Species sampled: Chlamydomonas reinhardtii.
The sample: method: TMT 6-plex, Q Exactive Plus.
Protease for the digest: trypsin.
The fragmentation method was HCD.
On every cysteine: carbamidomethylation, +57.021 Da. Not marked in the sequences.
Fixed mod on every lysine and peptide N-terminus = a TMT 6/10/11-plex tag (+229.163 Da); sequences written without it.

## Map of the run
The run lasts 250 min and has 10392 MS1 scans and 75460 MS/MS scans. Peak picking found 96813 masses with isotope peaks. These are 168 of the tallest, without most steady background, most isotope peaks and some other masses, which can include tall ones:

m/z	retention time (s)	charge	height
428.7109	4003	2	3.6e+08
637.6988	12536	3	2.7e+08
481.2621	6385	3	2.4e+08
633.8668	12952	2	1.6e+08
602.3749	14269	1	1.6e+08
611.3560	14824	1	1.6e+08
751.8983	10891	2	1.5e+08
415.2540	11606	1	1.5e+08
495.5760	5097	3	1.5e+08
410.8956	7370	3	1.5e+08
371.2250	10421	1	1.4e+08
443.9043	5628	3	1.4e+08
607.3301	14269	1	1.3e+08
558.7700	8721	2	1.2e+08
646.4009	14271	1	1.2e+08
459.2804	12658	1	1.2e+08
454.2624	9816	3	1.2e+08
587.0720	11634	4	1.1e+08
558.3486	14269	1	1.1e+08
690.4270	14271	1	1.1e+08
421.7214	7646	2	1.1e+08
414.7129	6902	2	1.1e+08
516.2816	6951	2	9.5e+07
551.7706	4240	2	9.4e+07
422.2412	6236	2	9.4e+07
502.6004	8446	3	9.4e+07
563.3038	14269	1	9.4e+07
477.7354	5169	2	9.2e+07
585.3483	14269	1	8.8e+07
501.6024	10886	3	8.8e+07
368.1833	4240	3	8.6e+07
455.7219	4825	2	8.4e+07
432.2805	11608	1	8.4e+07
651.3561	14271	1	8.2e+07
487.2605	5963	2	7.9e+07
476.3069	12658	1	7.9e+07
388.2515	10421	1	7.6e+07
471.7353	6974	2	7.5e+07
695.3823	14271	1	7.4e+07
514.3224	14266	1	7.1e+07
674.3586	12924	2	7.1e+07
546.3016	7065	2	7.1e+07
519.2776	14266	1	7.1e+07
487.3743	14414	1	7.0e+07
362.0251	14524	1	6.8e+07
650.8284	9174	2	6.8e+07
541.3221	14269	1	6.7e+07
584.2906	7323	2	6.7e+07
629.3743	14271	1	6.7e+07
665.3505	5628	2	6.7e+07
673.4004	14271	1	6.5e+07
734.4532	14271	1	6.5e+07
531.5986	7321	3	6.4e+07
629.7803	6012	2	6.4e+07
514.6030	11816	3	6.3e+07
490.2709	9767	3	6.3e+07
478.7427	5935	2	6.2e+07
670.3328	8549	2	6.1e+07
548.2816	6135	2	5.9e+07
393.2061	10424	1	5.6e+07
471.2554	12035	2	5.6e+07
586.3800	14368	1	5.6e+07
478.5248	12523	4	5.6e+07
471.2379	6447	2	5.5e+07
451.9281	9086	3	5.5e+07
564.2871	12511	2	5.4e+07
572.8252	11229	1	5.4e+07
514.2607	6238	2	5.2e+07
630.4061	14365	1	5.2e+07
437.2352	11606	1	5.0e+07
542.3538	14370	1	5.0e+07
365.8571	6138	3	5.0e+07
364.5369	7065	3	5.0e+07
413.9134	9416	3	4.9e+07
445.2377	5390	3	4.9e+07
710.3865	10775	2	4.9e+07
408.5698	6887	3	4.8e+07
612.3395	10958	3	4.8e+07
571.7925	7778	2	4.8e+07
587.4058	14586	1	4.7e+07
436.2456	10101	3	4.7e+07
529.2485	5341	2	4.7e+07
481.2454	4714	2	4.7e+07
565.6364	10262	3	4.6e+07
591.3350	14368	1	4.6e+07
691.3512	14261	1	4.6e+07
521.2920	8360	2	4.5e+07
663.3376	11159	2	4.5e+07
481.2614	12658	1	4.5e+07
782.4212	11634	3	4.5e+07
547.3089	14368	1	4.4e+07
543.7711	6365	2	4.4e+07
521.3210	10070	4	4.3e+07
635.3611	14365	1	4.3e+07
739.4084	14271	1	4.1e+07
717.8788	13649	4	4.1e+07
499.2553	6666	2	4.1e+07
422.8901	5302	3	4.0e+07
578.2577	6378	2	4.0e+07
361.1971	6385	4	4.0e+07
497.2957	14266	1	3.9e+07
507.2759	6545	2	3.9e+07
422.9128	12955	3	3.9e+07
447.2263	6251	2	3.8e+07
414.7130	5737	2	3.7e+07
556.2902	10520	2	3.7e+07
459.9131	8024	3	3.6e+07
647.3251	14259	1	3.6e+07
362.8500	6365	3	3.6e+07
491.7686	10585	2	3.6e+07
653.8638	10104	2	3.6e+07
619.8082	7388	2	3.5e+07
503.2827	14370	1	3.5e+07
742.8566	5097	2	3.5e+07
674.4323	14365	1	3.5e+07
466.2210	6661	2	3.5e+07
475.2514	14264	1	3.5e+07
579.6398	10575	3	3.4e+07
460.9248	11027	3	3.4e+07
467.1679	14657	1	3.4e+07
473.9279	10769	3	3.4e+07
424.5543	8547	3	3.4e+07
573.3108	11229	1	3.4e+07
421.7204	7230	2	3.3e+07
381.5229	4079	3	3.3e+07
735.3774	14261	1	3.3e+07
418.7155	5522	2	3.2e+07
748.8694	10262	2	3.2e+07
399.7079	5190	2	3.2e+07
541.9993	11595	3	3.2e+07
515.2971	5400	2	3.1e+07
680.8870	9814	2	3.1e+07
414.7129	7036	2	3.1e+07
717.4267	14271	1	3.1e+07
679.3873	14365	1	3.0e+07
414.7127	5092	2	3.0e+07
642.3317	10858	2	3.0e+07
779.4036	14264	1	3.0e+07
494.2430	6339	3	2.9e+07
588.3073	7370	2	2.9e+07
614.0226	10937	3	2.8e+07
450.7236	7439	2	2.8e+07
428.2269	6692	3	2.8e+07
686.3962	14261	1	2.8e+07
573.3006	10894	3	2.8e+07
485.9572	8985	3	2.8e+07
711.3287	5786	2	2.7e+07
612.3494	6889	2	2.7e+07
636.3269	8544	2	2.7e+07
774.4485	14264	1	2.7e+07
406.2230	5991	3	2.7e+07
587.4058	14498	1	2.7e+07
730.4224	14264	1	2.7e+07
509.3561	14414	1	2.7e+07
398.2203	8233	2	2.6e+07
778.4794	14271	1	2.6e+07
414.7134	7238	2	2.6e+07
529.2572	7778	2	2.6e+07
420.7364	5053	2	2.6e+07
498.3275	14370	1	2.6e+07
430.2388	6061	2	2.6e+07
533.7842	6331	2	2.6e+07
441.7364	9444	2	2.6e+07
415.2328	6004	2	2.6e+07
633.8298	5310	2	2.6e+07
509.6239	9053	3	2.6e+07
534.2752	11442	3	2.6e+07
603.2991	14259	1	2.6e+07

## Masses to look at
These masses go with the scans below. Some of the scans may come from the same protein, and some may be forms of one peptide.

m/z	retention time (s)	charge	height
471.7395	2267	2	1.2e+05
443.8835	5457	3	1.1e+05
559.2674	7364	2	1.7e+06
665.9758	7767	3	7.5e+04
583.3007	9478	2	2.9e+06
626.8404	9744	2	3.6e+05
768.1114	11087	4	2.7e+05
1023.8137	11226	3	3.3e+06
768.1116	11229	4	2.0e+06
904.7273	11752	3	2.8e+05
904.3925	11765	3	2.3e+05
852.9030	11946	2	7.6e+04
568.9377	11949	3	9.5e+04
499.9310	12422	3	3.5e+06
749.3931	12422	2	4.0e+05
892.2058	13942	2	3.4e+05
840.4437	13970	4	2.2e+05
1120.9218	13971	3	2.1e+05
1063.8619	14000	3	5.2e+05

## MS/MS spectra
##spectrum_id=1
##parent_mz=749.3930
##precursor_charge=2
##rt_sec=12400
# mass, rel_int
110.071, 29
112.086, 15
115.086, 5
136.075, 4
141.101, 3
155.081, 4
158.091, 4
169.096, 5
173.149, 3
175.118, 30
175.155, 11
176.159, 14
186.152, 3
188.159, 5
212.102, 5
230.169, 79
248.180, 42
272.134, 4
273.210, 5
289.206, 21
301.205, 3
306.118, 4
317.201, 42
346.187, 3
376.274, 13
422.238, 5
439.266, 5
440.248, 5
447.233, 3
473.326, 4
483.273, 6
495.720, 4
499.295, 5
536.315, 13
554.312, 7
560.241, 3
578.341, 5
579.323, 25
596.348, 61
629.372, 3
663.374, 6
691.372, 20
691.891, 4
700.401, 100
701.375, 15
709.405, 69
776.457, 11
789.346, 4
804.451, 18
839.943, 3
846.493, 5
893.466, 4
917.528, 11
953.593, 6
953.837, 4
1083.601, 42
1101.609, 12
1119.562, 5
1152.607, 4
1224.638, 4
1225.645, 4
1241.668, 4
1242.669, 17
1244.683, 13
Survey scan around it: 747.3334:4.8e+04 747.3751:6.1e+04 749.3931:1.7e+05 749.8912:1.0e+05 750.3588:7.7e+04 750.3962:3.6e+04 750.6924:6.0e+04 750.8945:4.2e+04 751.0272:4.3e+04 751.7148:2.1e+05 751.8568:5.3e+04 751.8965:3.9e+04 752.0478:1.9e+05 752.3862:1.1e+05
Assignments: immonium H at 110.071; immonium R-NH3 at 112.086; y(1)-NH3 at 158.091; y(1) at 175.118; cleaved tag at 230.169; y(2)-NH3 at 272.134; a(1) at 289.206; b(1) at 317.201; b(5)-H3PO4²⁺ at 346.187; internal PPLN at 422.238; b(3)-H3PO4 at 483.273; y(4) at 499.295; b(4)-H3PO4 at 554.312; y(5)-NH3 at 579.323; y(5) at 596.348; b(5)-H3PO4 at 691.372; parent-H3PO4²⁺ at 700.401; b(5) at 789.346; b(6)-H3PO4 at 804.451; y(7) at 846.493; y(8) at 917.528; y(10)-H3PO4 at 1083.601
ID: SPS[+79.9663]AHLPPLNR - fairly high, 90% or S[+79.9663]PSAHLPPLNR - very low, 5%

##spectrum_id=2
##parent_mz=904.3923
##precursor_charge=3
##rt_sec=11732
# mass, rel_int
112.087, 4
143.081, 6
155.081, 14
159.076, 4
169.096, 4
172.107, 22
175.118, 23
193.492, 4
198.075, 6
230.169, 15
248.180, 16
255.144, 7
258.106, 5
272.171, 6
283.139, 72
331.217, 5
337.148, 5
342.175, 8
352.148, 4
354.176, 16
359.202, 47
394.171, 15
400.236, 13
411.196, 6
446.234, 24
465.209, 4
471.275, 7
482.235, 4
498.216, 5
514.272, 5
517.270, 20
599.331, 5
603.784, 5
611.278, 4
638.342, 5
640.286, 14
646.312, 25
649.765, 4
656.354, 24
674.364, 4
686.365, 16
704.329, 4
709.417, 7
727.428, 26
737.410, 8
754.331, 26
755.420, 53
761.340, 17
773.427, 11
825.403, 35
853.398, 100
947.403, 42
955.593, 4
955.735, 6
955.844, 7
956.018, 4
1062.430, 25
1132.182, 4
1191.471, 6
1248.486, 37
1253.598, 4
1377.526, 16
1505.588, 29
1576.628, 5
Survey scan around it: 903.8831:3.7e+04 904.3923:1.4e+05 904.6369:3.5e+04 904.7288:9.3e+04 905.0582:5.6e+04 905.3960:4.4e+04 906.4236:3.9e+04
Assignments: immonium R-NH3 at 112.087; internal AA at 143.081; internal PG at 155.081; internal AS at 159.076; y(1) at 175.118; cleaved tag at 230.169; internal GAE at 258.106; internal PGQ at 283.139; b(1) at 331.217; y(3)-NH3 at 342.175; internal PGQA at 354.176; y(3) at 359.202; b(2)-H3PO4 at 400.236; internal PGQAG at 411.196; y(4) at 446.234; b(3)-H3PO4 at 471.275; internal PGQAGA at 482.235; b(2) at 498.216; y(5) at 517.270; b(5)-H3PO4 at 599.331; b(4) at 640.286; y(6) at 646.312; b(6)-H3PO4 at 656.354; b(6) at 754.331; b(7)-H3PO4 at 755.420; y(7) at 761.340; a(7) at 825.403; b(7) at 853.398; y(9) at 947.403; y(10) at 1062.430; y(11) at 1191.471; y(12) at 1248.486; y(13) at 1377.526; y(15) at 1505.588; y(16) at 1576.628
ID: TS[+79.9663]AAGGVPGQAGAEGEDGEDEASPSR - fairly high, 95%

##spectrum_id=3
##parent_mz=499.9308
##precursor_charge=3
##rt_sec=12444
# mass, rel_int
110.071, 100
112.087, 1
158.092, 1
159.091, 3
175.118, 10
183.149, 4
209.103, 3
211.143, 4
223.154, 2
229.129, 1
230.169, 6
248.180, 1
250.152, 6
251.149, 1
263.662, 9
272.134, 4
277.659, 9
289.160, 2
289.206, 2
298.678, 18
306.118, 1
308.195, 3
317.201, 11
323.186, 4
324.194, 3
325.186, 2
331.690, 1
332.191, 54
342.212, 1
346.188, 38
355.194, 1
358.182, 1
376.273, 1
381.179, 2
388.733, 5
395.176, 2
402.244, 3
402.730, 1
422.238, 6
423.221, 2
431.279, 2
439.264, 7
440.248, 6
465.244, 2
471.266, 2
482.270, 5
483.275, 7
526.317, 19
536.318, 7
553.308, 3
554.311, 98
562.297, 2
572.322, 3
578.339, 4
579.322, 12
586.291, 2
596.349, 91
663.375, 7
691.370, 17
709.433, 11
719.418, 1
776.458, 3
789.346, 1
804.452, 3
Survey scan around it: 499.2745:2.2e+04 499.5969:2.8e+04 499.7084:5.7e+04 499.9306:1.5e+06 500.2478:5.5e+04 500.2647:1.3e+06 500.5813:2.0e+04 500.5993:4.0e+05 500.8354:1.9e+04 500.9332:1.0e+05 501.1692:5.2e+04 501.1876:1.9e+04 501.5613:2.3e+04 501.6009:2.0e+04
The same neutral mass as scan 1, in a different charge state. Shared peaks include scan 1's b(1), b(5), y(1) and y(5).
Assignments: immonium H at 110.071; immonium R-NH3 at 112.087; y(1)-NH3 at 158.092; y(1) at 175.118; internal LP-CO at 183.149; internal AH at 209.103; internal LP at 211.143; internal HL-CO at 223.154; cleaved tag at 230.169; y(4)²⁺ at 250.152; internal HL at 251.149; y(2)-NH3 at 272.134; y(2) at 289.160; a(1) at 289.206; y(5)²⁺ at 298.678; internal LPP at 308.195; b(1) at 317.201; internal PLN at 325.186; b(5)-H3PO4²⁺ at 346.188; b(5)²⁺ at 395.176; y(3) at 402.244; b(6)-H3PO4²⁺ at 402.730; internal PPLN at 422.238; y(4)-NH3 at 482.270; b(3)-H3PO4 at 483.275; b(4)-H3PO4 at 554.311; y(5)-NH3 at 579.322; y(5) at 596.349; b(5)-H3PO4 at 691.370; y(6) at 709.433; b(5) at 789.346; b(6)-H3PO4 at 804.452
ID: SPS[+79.9663]AHLPPLNR - fairly high, 90% or S[+79.9663]PSAHLPPLNR - very low, 5%

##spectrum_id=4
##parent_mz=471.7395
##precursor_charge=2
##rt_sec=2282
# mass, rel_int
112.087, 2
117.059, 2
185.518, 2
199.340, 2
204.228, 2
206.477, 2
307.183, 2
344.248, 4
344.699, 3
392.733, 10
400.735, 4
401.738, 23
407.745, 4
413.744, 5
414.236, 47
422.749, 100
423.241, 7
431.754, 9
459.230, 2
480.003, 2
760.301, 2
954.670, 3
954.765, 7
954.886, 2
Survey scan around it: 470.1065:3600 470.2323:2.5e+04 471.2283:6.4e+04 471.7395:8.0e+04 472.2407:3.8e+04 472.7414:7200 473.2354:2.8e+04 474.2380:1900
Assignments: -
ID: no confident match

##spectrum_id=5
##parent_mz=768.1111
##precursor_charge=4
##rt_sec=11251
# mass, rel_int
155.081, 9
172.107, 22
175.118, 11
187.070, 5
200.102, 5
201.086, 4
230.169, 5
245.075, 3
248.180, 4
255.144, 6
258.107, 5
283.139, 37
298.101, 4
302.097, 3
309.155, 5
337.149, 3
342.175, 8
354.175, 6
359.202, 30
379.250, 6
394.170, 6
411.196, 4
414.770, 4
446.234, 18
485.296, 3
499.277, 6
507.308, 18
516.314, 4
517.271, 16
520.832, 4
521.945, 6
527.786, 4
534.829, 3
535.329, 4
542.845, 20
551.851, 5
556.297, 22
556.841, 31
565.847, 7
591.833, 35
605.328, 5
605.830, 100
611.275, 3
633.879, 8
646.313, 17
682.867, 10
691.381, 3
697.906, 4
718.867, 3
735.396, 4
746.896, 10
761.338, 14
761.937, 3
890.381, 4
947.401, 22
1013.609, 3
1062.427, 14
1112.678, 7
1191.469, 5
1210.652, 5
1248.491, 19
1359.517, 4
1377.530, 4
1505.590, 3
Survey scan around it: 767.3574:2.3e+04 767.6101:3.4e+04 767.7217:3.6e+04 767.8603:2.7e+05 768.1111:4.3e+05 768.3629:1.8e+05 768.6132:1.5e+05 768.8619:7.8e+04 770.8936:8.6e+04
Assignments: internal PG at 155.081; internal QA-CO at 172.107; y(1) at 175.118; internal EG at 187.070; internal QA at 200.102; internal AE at 201.086; cleaved tag at 230.169; internal ED at 245.075; internal GAE at 258.107; internal PGQ at 283.139; internal GED at 302.097; y(3)-NH3 at 342.175; internal PGQA at 354.175; y(3) at 359.202; b(3)-H3PO4²⁺ at 379.250; internal PGQAG at 411.196; b(4)-H3PO4²⁺ at 414.770; y(4) at 446.234; b(5)²⁺ at 499.277; b(7)-H3PO4²⁺ at 507.308; y(5) at 517.271; b(6)²⁺ at 527.786; b(7)²⁺ at 556.297; b(8)-H3PO4²⁺ at 556.841; b(8)²⁺ at 605.830; b(10)-H3PO4²⁺ at 633.879; y(6) at 646.313; b(10)²⁺ at 682.867; b(11)-H3PO4²⁺ at 697.906; b(11)²⁺ at 746.896; y(7) at 761.338; b(13)-H3PO4²⁺ at 761.937; y(8) at 890.381; y(9) at 947.401; b(7)-H3PO4 at 1013.609; y(10) at 1062.427; b(8)-H3PO4 at 1112.678; y(11) at 1191.469; b(8) at 1210.652; y(12) at 1248.491; y(13)-H2O at 1359.517; y(13) at 1377.530; y(15) at 1505.590
ID: KTS[+79.9663]AAGGVPGQAGAEGEDGEDEASPSR selected as M+1 - low, 60% or KT[+79.9663]SAAGGVPGQAGAEGEDGEDEASPSR selected as M+1 - very low, 35%

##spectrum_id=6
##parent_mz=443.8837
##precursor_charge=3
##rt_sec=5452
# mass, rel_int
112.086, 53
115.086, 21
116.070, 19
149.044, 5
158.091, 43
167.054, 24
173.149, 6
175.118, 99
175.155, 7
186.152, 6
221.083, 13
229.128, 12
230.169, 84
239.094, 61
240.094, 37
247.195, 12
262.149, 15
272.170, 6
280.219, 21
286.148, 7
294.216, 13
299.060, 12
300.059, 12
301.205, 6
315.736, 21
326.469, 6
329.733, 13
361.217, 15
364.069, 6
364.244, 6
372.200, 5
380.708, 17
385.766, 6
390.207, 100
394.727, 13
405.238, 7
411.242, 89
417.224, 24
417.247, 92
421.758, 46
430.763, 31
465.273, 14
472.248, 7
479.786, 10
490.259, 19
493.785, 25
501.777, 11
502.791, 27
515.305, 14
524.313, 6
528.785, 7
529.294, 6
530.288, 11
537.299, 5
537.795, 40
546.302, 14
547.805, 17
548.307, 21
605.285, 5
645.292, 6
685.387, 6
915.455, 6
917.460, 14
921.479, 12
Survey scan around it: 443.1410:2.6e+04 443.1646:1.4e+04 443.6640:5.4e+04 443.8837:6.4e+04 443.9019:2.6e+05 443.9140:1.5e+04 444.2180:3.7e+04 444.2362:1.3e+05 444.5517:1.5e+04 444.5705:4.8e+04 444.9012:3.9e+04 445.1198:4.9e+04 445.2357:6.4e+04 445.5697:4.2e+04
Assignments: immonium R-NH3 at 112.086; y(1)-NH3 at 158.091; y(1) at 175.118; cleaved tag at 230.169; y(2) at 262.149; b(1) at 301.205; y(3) at 361.217; y(4)-H2O at 472.248; y(4) at 490.259; y(5) at 605.285
ID: ATRS[+79.9663]DEVSR - medium, 65% or AT[+79.9663]RSDEVSR - very low, 35%

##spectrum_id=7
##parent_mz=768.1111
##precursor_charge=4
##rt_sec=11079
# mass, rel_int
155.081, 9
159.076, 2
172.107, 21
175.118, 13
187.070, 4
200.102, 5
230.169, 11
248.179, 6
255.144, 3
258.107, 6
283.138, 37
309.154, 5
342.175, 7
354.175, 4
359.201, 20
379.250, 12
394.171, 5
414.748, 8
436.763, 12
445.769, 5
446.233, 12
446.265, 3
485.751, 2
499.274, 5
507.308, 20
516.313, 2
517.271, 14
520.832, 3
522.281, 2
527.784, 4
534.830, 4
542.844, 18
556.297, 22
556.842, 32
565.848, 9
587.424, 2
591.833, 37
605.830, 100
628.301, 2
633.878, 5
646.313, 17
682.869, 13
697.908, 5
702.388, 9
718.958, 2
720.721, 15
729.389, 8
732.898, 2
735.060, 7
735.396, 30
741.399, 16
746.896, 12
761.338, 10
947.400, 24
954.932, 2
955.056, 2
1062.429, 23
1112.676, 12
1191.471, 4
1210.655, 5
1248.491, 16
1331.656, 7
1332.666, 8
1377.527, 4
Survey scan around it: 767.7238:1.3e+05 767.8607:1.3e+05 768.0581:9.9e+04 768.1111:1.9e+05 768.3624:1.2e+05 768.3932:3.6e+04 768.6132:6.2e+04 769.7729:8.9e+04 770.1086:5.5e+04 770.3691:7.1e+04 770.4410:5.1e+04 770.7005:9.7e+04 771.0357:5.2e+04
Assignments: internal PG at 155.081; internal AS at 159.076; internal QA-CO at 172.107; y(1) at 175.118; internal EG at 187.070; internal QA at 200.102; cleaved tag at 230.169; internal GAE at 258.107; internal PGQ at 283.138; y(3)-NH3 at 342.175; internal PGQA at 354.175; y(3) at 359.201; b(3)-H3PO4²⁺ at 379.250; y(4) at 446.233; b(5)²⁺ at 499.274; b(7)-H3PO4²⁺ at 507.308; y(5) at 517.271; b(6)²⁺ at 527.784; b(7)²⁺ at 556.297; b(8)-H3PO4²⁺ at 556.842; b(1) at 587.424; b(8)²⁺ at 605.830; y(6)-H2O at 628.301; b(10)-H3PO4²⁺ at 633.878; y(6) at 646.313; b(10)²⁺ at 682.869; b(11)-H3PO4²⁺ at 697.908; b(11)²⁺ at 746.896; y(7) at 761.338; y(9) at 947.400; y(10) at 1062.429; b(8)-H3PO4 at 1112.676; y(11) at 1191.471; b(8) at 1210.655; y(12) at 1248.491; y(13) at 1377.527
ID: KTS[+79.9663]AAGGVPGQAGAEGEDGEDEASPSR selected as M+1 - medium, 70% or KT[+79.9663]SAAGGVPGQAGAEGEDGEDEASPSR selected as M+1 - very low, 25%

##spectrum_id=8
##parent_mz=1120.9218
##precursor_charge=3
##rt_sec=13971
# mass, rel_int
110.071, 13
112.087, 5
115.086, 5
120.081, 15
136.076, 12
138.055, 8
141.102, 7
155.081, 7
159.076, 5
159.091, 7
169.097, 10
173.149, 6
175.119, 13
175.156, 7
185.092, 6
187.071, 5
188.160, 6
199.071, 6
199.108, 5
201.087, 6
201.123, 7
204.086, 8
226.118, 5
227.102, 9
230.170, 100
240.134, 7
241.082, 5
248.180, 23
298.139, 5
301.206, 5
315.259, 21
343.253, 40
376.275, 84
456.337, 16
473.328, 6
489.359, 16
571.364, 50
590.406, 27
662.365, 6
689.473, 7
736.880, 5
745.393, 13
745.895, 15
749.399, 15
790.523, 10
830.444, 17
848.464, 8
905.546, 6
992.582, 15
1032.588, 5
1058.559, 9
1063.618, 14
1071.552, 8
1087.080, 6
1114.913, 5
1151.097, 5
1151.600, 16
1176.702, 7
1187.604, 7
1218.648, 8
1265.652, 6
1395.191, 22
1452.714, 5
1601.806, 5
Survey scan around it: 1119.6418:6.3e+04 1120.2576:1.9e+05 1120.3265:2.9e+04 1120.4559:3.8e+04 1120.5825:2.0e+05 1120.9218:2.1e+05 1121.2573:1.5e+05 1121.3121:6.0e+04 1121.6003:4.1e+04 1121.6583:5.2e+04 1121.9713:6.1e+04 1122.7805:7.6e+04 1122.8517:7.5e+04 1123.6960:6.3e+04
Assignments: immonium R-NH3 at 112.087; cleaved tag at 230.170; a(1) at 315.259; b(1) at 343.253; y(1) at 376.275; b(2) at 456.337; b(3) at 571.364; y(5) at 662.365; y(13)-NH3²⁺ at 736.880; y(13)²⁺ at 745.393; y(13)²⁺ isotope at 745.895; y(6) at 749.399; b(6) at 830.444; y(7) at 848.464; y(9) at 1032.588; b(8) at 1058.559; y(21)²⁺ at 1151.097; y(21)²⁺ isotope at 1151.600; b(9) at 1187.604; y(11) at 1218.648
ID: IIDGSDLDEVNALAVDRDGEALVSGGGDK selected as M+2 - low, 60% or IIDGSDLDEVN[+0.9840]ALAVDRDGEALVSGGGDK selected as M+1 - very low, 30%

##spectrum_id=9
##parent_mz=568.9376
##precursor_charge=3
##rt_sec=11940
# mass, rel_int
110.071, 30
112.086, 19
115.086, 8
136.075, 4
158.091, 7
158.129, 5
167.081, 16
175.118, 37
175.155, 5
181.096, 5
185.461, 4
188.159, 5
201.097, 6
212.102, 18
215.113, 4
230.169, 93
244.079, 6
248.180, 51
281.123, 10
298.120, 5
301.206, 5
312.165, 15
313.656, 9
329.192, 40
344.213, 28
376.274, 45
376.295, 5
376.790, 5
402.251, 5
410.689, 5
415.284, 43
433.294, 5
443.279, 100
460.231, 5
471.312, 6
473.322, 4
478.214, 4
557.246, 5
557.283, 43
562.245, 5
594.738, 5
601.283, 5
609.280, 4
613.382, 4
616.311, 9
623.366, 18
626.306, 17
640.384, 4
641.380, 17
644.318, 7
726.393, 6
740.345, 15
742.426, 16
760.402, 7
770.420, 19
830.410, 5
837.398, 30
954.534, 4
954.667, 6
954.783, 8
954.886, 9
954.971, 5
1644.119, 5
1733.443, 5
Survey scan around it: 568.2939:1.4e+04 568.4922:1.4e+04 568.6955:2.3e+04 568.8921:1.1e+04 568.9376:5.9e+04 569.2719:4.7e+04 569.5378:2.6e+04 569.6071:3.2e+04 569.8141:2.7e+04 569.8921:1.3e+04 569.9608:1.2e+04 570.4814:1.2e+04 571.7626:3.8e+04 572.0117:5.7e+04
Assignments: immonium R-NH3 at 112.086; y(1)-NH3 at 158.091; y(1) at 175.118; internal PN at 212.102; y(2)-NH3 at 215.113; cleaved tag at 230.169; y(3)-NH3 at 312.165; y(6)-H3PO4²⁺ at 313.656; y(3) at 329.192; b(2) at 344.213; a(3) at 415.284; b(3) at 443.279; y(4) at 460.231; y(5) at 557.283; a(5) at 613.382; b(5)-H2O at 623.366; y(6)-H3PO4 at 626.306; b(5) at 641.380; y(7)-H3PO4 at 740.345; a(6) at 742.426; b(6) at 770.420; y(8)-H3PO4 at 837.398
ID: GGVPTEPNS[+79.9663]PMPGR - high, 99%

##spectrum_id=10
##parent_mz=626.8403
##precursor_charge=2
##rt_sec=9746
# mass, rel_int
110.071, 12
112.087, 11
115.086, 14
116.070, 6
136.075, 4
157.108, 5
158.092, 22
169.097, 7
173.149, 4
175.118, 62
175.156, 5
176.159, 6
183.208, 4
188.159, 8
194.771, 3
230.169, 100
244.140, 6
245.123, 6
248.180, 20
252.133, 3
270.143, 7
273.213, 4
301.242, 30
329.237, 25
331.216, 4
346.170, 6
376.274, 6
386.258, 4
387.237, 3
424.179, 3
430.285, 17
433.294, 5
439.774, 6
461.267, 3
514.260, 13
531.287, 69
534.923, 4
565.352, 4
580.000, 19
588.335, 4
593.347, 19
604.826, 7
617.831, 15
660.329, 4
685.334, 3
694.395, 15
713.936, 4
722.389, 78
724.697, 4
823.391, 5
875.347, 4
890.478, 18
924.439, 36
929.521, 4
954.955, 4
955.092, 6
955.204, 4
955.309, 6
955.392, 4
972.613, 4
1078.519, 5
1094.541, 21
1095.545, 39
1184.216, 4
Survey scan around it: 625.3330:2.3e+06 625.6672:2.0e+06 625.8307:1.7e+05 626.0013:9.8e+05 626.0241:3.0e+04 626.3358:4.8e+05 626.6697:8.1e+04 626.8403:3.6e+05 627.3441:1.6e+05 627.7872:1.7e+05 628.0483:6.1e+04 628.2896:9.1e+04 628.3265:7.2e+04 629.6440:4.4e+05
Assignments: immonium R-NH3 at 112.087; immonium Y at 136.075; y(1)-H2O at 157.108; y(1)-NH3 at 158.092; internal PA at 169.097; y(1) at 175.118; cleaved tag at 230.169; y(2)-H2O at 244.140; y(2)-NH3 at 245.123; internal PAT-H2O at 252.133; internal PAT at 270.143; a(1) at 301.242; b(1) at 329.237; y(3)-NH3 at 346.170; b(2) at 430.285; y(5)-NH3 at 514.260; y(5) at 531.287; a(3) at 565.352; b(3) at 593.347; parent-H2O²⁺ at 617.831; y(6) at 660.329; a(4) at 694.395; b(4) at 722.389; y(7) at 823.391; b(6) at 890.478; y(8) at 924.439
ID: VTYEPATSR - high, 99%

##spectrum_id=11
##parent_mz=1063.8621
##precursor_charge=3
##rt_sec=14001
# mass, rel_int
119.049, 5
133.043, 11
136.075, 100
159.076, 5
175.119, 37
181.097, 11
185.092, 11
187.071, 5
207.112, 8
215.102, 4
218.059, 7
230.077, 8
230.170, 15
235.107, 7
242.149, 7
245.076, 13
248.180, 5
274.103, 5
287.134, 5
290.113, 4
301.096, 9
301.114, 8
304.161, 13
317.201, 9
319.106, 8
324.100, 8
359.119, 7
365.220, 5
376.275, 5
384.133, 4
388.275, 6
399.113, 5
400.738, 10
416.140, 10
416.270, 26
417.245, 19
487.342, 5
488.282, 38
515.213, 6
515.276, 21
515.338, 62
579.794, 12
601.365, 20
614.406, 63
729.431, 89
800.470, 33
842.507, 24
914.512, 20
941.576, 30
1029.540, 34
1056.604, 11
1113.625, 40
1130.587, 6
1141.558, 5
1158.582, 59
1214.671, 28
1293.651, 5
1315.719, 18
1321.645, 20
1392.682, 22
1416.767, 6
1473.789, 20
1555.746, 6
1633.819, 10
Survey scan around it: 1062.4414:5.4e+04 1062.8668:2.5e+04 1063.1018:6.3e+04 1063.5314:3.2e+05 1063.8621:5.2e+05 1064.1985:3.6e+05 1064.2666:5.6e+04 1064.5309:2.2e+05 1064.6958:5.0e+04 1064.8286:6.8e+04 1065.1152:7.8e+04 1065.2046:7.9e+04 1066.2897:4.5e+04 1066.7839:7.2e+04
Assignments: immonium C(cam) at 133.043; immonium Y at 136.075; internal GT at 159.076; y(1) at 175.119; internal DA at 187.071; internal YA-CO at 207.112; internal VD at 215.102; internal CG at 218.059; internal ND at 230.077; cleaved tag at 230.170; internal YA at 235.107; internal LQ at 242.149; internal DE at 245.076; internal TGD at 274.103; y(2)-NH3 at 287.134; internal CGT-H2O at 301.096; internal DAN at 301.114; y(2) at 304.161; b(1) at 317.201; internal CGT at 319.106; internal YC at 324.100; internal NDE at 359.119; y(6)²⁺ at 365.220; a(2) at 388.275; internal DAND at 416.140; b(2) at 416.270; y(3) at 417.245; a(3) at 487.342; y(4) at 488.282; b(3) at 515.338; y(5) at 601.365; b(4) at 614.406; b(5) at 729.431; b(6) at 800.470; y(7) at 842.507; b(7) at 914.512; y(8) at 941.576; b(8) at 1029.540; y(9) at 1056.604; y(10) at 1113.625; a(9) at 1130.587; b(9)-NH3 at 1141.558; b(9) at 1158.582; y(11) at 1214.671; a(10) at 1293.651; y(12) at 1315.719; b(10) at 1321.645; b(11) at 1392.682; y(13) at 1416.767; y(14) at 1473.789; b(12) at 1555.746; y(15) at 1633.819
ID: SVVVDANDEYAYCGTTTGDVLQIALER selected as M+1 - high, 99%

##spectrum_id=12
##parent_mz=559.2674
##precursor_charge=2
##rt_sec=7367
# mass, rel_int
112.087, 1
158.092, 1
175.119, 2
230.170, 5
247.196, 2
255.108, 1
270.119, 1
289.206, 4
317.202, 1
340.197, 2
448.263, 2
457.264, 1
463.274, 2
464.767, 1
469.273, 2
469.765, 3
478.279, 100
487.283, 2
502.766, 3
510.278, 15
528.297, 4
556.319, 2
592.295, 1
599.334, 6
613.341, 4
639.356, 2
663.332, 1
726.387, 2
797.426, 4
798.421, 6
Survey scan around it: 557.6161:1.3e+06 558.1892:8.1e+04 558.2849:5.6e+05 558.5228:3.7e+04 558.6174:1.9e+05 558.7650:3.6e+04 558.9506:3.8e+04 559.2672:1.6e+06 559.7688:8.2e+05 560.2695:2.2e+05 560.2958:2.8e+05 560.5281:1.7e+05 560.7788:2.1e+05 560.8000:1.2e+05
Assignments: immonium R-NH3 at 112.087; y(1)-NH3 at 158.092; y(1) at 175.119; cleaved tag at 230.170; y(4)-NH3²⁺ at 255.108; a(1) at 289.206; b(1) at 317.202; b(3)-CH4SO at 457.264; parent-H3PO4²⁺ at 510.278; b(4)-CH4SO at 528.297; y(6)-H3PO4 at 556.319; b(4) at 592.295; b(5)-CH4SO at 599.334; b(5) at 663.332
ID: SM[+15.9949]GAALS[+79.9663]R - fairly high, 90%

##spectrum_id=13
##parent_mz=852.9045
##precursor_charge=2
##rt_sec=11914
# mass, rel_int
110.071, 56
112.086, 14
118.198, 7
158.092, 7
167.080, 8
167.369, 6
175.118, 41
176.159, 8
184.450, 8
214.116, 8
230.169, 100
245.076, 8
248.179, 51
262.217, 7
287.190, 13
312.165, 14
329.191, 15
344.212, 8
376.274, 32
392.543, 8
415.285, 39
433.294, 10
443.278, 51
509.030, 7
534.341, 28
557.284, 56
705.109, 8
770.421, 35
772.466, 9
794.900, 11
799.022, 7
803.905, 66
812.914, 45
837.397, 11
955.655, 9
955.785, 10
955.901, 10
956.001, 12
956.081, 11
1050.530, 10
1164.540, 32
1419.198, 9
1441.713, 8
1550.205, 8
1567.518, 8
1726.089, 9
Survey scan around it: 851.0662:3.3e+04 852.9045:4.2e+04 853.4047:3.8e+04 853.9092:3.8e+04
Same neutral mass as scan 9, at another charge and at about the same time. Shared peaks include that scan's b(2), b(3), b(6), y(1), y(3) and y(5).
Assignments: immonium R-NH3 at 112.086; y(1)-NH3 at 158.092; y(1) at 175.118; cleaved tag at 230.169; b(1) at 287.190; y(3)-NH3 at 312.165; y(3) at 329.191; b(2) at 344.212; a(3) at 415.285; b(3) at 443.278; y(5) at 557.284; b(6) at 770.421; parent-H3PO4²⁺ at 803.905; y(8)-H3PO4 at 837.397; b(9)-H3PO4 at 1050.530; y(11)-H3PO4 at 1164.540
ID: GGVPTEPNS[+79.9663]PMPGR - high, 99%

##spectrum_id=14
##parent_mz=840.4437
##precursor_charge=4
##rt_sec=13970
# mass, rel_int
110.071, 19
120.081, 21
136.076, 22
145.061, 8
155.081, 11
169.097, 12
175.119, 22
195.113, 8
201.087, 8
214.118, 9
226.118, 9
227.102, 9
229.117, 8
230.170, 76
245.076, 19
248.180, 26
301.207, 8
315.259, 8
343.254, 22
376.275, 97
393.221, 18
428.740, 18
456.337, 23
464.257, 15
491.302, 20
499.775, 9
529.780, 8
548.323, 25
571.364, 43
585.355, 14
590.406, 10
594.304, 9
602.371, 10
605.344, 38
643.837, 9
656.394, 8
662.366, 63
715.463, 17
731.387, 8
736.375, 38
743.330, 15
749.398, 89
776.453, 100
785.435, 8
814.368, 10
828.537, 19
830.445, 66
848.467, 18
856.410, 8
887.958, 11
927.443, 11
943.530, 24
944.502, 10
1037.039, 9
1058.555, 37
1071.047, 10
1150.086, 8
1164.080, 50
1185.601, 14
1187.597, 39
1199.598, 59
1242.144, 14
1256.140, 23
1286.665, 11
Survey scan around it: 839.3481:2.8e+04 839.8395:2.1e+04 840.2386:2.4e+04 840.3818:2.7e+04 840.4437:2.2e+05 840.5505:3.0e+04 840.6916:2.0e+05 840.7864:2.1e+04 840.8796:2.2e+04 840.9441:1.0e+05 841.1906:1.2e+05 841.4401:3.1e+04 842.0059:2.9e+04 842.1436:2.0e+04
Assignments: internal GS at 145.061; internal EA at 201.087; internal VN at 214.118; internal ID at 229.117; cleaved tag at 230.170; internal DE at 245.076; a(1) at 315.259; b(1) at 343.254; y(1) at 376.275; b(2) at 456.337; y(2) at 491.302; y(3) at 548.323; b(3) at 571.364; y(4) at 605.344; y(5) at 662.366; y(6)-H2O at 731.387; y(6) at 749.398; b(6) at 830.445; y(7) at 848.467; y(16)²⁺ at 887.958; b(7) at 943.530; y(17)²⁺ at 944.502; y(19)²⁺ at 1037.039; b(8) at 1058.555; b(18)²⁺ at 1071.047; b(20)²⁺ at 1164.080; b(9) at 1187.597; b(21)²⁺ at 1199.598; b(22)²⁺ at 1256.140; b(10) at 1286.665
ID: IIDGSDLDEVNALAVDRDGEALVSGGGDK - high, 99%

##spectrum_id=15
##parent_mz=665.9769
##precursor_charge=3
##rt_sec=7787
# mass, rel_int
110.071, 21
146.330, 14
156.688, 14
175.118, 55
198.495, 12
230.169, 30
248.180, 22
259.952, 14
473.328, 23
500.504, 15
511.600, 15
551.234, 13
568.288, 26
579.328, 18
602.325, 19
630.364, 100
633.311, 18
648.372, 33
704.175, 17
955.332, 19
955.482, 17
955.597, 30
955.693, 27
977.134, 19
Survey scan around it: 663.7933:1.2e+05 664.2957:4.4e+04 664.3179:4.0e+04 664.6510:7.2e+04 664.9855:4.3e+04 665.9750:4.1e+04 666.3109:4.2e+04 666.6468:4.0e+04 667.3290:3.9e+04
Assignments: -
ID: unknown

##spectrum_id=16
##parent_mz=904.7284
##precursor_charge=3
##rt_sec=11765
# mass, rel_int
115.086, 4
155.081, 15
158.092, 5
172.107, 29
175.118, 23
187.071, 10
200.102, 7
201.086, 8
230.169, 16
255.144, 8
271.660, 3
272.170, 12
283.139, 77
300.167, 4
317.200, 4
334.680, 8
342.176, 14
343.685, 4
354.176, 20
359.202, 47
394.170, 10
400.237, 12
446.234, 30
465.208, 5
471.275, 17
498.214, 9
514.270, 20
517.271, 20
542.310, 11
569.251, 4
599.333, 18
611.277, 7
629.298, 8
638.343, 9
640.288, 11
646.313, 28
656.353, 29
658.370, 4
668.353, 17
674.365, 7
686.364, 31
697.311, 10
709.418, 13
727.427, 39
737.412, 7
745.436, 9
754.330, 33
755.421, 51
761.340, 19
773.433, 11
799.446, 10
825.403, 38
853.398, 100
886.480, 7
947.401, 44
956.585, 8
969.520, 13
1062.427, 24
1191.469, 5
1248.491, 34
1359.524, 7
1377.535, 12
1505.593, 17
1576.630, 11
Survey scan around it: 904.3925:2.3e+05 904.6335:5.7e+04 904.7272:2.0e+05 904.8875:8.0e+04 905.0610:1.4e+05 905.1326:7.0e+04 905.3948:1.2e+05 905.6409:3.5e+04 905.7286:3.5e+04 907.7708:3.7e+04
Assignments: internal PG at 155.081; y(1)-NH3 at 158.092; internal QA-CO at 172.107; y(1) at 175.118; internal EG at 187.071; internal QA at 200.102; internal AE at 201.086; cleaved tag at 230.169; internal PGQ at 283.139; y(3)-NH3 at 342.176; internal PGQA at 354.176; y(3) at 359.202; b(2)-H3PO4 at 400.237; y(4) at 446.234; b(3)-H3PO4 at 471.275; b(2) at 498.214; y(5) at 517.271; b(4)-H3PO4 at 542.310; b(3) at 569.251; b(5)-H3PO4 at 599.333; b(4) at 640.288; y(6) at 646.313; b(6)-H3PO4 at 656.353; b(5) at 697.311; b(6) at 754.330; b(7)-H3PO4 at 755.421; y(7) at 761.340; a(7) at 825.403; b(7) at 853.398; y(9) at 947.401; y(10) at 1062.427; y(11) at 1191.469; y(12) at 1248.491; y(13)-H2O at 1359.524; y(13) at 1377.535; y(15) at 1505.593; y(16) at 1576.630
ID: TS[+79.9663]AAGGVPGQAGAEGEDGEDEASPSR selected as M+1 - medium, 65% or T[+79.9663]SAAGGVPGQAGAEGEDGEDEASPSR selected as M+1 - very low, 30%

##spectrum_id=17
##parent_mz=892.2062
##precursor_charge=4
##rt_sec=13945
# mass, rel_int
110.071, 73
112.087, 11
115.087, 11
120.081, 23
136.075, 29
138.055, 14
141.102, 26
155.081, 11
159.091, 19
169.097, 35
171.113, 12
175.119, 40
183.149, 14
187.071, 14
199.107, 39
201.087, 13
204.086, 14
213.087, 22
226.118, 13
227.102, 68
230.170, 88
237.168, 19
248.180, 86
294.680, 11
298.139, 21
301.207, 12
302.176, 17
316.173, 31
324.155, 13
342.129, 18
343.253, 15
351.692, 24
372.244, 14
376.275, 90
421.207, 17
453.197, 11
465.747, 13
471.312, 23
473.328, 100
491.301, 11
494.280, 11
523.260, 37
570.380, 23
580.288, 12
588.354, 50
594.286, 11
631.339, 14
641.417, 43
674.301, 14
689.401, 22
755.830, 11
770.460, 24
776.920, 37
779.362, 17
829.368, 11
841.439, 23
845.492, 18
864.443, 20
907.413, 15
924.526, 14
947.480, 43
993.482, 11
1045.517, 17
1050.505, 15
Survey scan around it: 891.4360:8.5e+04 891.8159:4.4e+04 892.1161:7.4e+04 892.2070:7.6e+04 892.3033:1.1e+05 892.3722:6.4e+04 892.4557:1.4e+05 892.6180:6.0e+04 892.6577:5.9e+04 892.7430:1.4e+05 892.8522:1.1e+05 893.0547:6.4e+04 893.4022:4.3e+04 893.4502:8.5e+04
Assignments: immonium H at 110.071; immonium F at 120.081; immonium Y at 136.075; immonium W at 159.091; cleaved tag at 230.170; y(3)²⁺ at 294.680; b(1) at 343.253; y(1) at 376.275; y(2) at 491.301; y(3) at 588.354; b(8)²⁺ at 594.286; b(9)²⁺ at 674.301; y(4) at 689.401; b(10)²⁺ at 755.830; y(5)-H2O at 770.460; b(19)³⁺ at 779.362; b(11)²⁺ at 829.368; y(6) at 845.492; b(5) at 864.443; b(13)²⁺ at 907.413; b(6) at 993.482; b(7) at 1050.505
ID: LWGYDEGHCYFVGVAHSGAITAVGVTPDK selected as M+1 - high, 99%

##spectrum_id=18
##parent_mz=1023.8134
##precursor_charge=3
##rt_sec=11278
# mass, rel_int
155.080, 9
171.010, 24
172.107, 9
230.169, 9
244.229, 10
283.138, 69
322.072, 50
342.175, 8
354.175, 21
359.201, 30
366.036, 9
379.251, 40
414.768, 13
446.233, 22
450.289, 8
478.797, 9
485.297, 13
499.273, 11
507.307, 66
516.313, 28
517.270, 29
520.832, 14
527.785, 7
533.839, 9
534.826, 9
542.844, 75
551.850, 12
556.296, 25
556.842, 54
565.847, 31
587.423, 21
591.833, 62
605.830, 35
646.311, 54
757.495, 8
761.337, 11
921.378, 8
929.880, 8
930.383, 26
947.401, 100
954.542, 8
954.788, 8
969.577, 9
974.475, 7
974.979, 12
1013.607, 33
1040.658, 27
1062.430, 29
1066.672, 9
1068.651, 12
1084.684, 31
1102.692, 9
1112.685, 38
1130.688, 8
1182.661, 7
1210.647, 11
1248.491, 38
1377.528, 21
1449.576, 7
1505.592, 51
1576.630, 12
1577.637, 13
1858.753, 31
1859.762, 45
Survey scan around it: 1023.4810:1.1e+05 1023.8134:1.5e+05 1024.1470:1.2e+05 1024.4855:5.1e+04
Assignments: internal PG at 155.080; cleaved tag at 230.169; internal PGQ at 283.138; y(3)-NH3 at 342.175; internal PGQA at 354.175; y(3) at 359.201; b(3)-H3PO4²⁺ at 379.251; b(4)-H3PO4²⁺ at 414.768; y(4) at 446.233; b(5)-H3PO4²⁺ at 450.289; b(6)-H3PO4²⁺ at 478.797; b(5)²⁺ at 499.273; b(7)-H3PO4²⁺ at 507.307; y(5) at 517.270; b(6)²⁺ at 527.785; b(7)²⁺ at 556.296; b(8)-H3PO4²⁺ at 556.842; b(1) at 587.423; b(8)²⁺ at 605.830; y(6) at 646.311; b(3)-H3PO4 at 757.495; y(7) at 761.337; y(19)-NH3²⁺ at 921.378; y(19)²⁺ at 929.880; y(9)-NH3 at 930.383; y(9) at 947.401; b(7)-H3PO4 at 1013.607; y(10) at 1062.430; b(8)-H3PO4 at 1112.685; a(8) at 1182.661; b(8) at 1210.647; y(12) at 1248.491; y(13) at 1377.528; y(15) at 1505.592; y(16) at 1576.630; y(16) isotope at 1577.637; y(19) at 1858.753; y(19) isotope at 1859.762
ID: KTS[+79.9663]AAGGVPGQAGAEGEDGEDEASPSR selected as M+1 - fairly high, 85% or KT[+79.9663]SAAGGVPGQAGAEGEDGEDEASPSR selected as M+1 - very low, 15%

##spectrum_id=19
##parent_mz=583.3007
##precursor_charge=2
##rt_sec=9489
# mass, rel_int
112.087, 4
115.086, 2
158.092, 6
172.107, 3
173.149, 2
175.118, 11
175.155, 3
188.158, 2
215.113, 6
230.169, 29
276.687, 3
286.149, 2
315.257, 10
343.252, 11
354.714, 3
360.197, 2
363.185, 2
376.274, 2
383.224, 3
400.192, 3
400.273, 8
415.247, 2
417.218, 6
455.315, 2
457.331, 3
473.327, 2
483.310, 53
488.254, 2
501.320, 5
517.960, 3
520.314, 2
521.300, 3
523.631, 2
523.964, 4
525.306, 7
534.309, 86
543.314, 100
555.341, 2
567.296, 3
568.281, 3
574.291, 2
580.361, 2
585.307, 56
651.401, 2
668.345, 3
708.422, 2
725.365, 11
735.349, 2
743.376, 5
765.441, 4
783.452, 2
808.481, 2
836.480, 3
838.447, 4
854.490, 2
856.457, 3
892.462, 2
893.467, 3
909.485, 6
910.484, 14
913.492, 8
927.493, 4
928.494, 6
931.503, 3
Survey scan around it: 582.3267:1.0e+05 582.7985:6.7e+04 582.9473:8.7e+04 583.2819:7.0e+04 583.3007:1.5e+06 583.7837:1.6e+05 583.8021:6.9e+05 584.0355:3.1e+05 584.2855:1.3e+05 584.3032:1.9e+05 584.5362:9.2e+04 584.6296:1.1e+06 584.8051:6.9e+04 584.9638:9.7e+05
Assignments: immonium R-NH3 at 112.087; y(1)-NH3 at 158.092; y(1) at 175.118; y(2)-NH3 at 215.113; cleaved tag at 230.169; y(3)-NH3 at 286.149; a(1) at 315.257; b(1) at 343.252; y(4) at 360.197; y(9)-H3PO4²⁺ at 363.185; y(5)-NH3 at 400.192; b(2) at 400.273; y(5) at 417.218; b(3)-H3PO4 at 483.310; y(6) at 488.254; parent-H3PO4²⁺ at 534.309; y(7)-NH3 at 568.281; parent-H2O²⁺ at 574.291; b(4)-H3PO4 at 580.361; y(7) at 585.307; b(5)-H3PO4 at 651.401; y(8)-H3PO4 at 668.345; b(6)-H3PO4 at 708.422; y(9)-H3PO4 at 725.365; b(7)-H3PO4 at 765.441; b(8)-H3PO4 at 836.480
ID: LGT[+79.9663]PAGGAGR - high, 99%

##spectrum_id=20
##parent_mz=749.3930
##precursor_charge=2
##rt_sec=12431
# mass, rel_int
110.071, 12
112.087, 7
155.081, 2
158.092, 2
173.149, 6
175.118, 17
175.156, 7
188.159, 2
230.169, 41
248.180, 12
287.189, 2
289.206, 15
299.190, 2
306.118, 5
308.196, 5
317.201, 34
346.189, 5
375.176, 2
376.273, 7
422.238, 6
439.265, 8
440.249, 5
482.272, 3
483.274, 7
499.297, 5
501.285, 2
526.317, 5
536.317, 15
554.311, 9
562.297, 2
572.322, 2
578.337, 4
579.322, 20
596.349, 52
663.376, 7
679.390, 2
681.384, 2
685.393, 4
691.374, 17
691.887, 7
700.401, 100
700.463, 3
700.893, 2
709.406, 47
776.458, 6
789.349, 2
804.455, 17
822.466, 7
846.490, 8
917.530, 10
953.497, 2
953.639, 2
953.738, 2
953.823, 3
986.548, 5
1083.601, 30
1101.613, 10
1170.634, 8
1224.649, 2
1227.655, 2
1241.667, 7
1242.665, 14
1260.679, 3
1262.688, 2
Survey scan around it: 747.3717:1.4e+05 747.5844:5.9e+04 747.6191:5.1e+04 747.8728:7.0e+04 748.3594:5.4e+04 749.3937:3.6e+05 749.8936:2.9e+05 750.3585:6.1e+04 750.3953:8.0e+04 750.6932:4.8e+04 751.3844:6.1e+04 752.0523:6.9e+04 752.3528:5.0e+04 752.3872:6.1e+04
Same precursor as scan 1. Recurring here: scan 1's b(1), b(5), y(1), y(4), y(5), y(7) and y(8).
Assignments: immonium H at 110.071; immonium R-NH3 at 112.087; y(1)-NH3 at 158.092; y(1) at 175.118; cleaved tag at 230.169; a(1) at 289.206; internal LPP at 308.196; b(1) at 317.201; b(5)-H3PO4²⁺ at 346.189; internal PPLN at 422.238; y(4)-NH3 at 482.272; b(3)-H3PO4 at 483.274; y(4) at 499.297; b(4)-H3PO4 at 554.311; y(5)-NH3 at 579.322; y(5) at 596.349; b(5)-H3PO4 at 691.374; parent-H3PO4²⁺ at 700.401; b(5) at 789.349; b(6)-H3PO4 at 804.455; y(7) at 846.490; y(8) at 917.530; y(9)-H3PO4 at 986.548; y(10)-H3PO4 at 1083.601
ID: SPS[+79.9663]AHLPPLNR - fairly high, 95%

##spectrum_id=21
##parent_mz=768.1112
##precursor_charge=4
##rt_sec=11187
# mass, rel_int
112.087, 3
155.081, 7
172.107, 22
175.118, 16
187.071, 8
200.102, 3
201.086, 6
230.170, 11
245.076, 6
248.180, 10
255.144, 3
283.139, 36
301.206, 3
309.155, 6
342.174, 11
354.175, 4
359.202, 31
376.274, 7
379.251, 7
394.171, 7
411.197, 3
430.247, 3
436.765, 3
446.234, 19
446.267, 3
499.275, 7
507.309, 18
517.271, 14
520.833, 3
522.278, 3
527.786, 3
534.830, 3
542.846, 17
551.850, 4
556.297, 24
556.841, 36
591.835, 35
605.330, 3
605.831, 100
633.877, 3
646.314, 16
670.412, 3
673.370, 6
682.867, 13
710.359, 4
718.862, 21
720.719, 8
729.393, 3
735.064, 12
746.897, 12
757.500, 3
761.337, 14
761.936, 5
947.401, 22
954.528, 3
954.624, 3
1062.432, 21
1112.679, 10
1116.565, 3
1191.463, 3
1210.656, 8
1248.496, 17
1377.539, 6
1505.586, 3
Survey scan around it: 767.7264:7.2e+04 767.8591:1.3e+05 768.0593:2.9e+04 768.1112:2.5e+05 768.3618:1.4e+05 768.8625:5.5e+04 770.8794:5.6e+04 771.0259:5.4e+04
Assignments: immonium R-NH3 at 112.087; internal PG at 155.081; internal QA-CO at 172.107; y(1) at 175.118; internal EG at 187.071; internal QA at 200.102; internal AE at 201.086; cleaved tag at 230.170; internal ED at 245.076; internal PGQ at 283.139; y(3)-NH3 at 342.174; internal PGQA at 354.175; y(3) at 359.202; b(3)-H3PO4²⁺ at 379.251; internal PGQAG at 411.197; y(4) at 446.234; b(5)²⁺ at 499.275; b(7)-H3PO4²⁺ at 507.309; y(5) at 517.271; b(6)²⁺ at 527.786; b(7)²⁺ at 556.297; b(8)-H3PO4²⁺ at 556.841; b(8)²⁺ at 605.831; b(10)-H3PO4²⁺ at 633.877; y(6) at 646.314; b(10)²⁺ at 682.867; b(11)²⁺ at 746.897; b(3)-H3PO4 at 757.500; y(7) at 761.337; b(13)-H3PO4²⁺ at 761.936; y(9) at 947.401; y(10) at 1062.432; b(8)-H3PO4 at 1112.679; y(11) at 1191.463; b(8) at 1210.656; y(12) at 1248.496; y(13) at 1377.539; y(15) at 1505.586
ID: KTS[+79.9663]AAGGVPGQAGAEGEDGEDEASPSR selected as M+1 - medium, 65% or KT[+79.9663]SAAGGVPGQAGAEGEDGEDEASPSR selected as M+1 - very low, 30%

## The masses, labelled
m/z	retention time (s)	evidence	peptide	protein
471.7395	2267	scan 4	unlabelled	-
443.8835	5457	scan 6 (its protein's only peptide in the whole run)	ATRS[+79.9663]DEVSR (site uncertain)	protein-serine/threonine phosphatase (A0A2K3E435) (rests on one peptide)
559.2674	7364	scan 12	SM[+15.9949]GAALS[+79.9663]R	Flagellar associated protein (A0A2K3E0D7)
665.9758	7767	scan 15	unlabelled	-
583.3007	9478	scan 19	LGT[+79.9663]PAGGAGR	Flagellar associated protein (A0A2K3E0D7)
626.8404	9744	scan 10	VTYEPATSR	a variant or close relative of CFAP52
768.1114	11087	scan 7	KTS[+79.9663]AAGGVPGQAGAEGEDGEDEASPSR selected as M+1 (site uncertain)	Flagellar associated protein (A0A2K3E0D7)
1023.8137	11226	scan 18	KTS[+79.9663]AAGGVPGQAGAEGEDGEDEASPSR selected as M+1 (site uncertain)	Flagellar associated protein (A0A2K3E0D7)
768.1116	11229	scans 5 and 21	KTS[+79.9663]AAGGVPGQAGAEGEDGEDEASPSR selected as M+1 (site uncertain)	Flagellar associated protein (A0A2K3E0D7)
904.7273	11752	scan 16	TS[+79.9663]AAGGVPGQAGAEGEDGEDEASPSR selected as M+1 (site uncertain)	Flagellar associated protein (A0A2K3E0D7)
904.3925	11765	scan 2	TS[+79.9663]AAGGVPGQAGAEGEDGEDEASPSR	Flagellar associated protein (A0A2K3E0D7)
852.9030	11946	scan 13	GGVPTEPNS[+79.9663]PMPGR	Flagellar associated protein (A0A2K3E0D7)
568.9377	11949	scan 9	GGVPTEPNS[+79.9663]PMPGR	Flagellar associated protein (A0A2K3E0D7)
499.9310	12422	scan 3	SPS[+79.9663]AHLPPLNR (site uncertain)	Flagellar associated protein (A0A2K3E0D7)
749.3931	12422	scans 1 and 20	SPS[+79.9663]AHLPPLNR	Flagellar associated protein (A0A2K3E0D7)
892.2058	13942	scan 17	LWGYDEGHCYFVGVAHSGAITAVGVTPDK selected as M+1	CFAP52
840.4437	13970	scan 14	IIDGSDLDEVNALAVDRDGEALVSGGGDK	CFAP52
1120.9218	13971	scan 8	IIDGSDLDEVNALAVDRDGEALVSGGGDK selected as M+2 (uncertain)	CFAP52
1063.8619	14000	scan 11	SVVVDANDEYAYCGTTTGDVLQIALER selected as M+1	CFAP52

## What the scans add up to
- Scans 1, 2, 3, 5, 7, 9, 12, 13, 16, 18, 19, 20 and 21: 6 peptides of Flagellar associated protein (CHLRE_02g077600v5, A0A2K3E0D7). These scans cover residues 52-62, 1336-1345, 1802-1828, 1846-1853 and 1895-1908 of its 1939 residues.
- Scans 8, 10, 11, 14 and 17: 4 peptides of Cilia- and flagella-associated protein 52 (CFAP52, A8ILK1) or of its close relatives.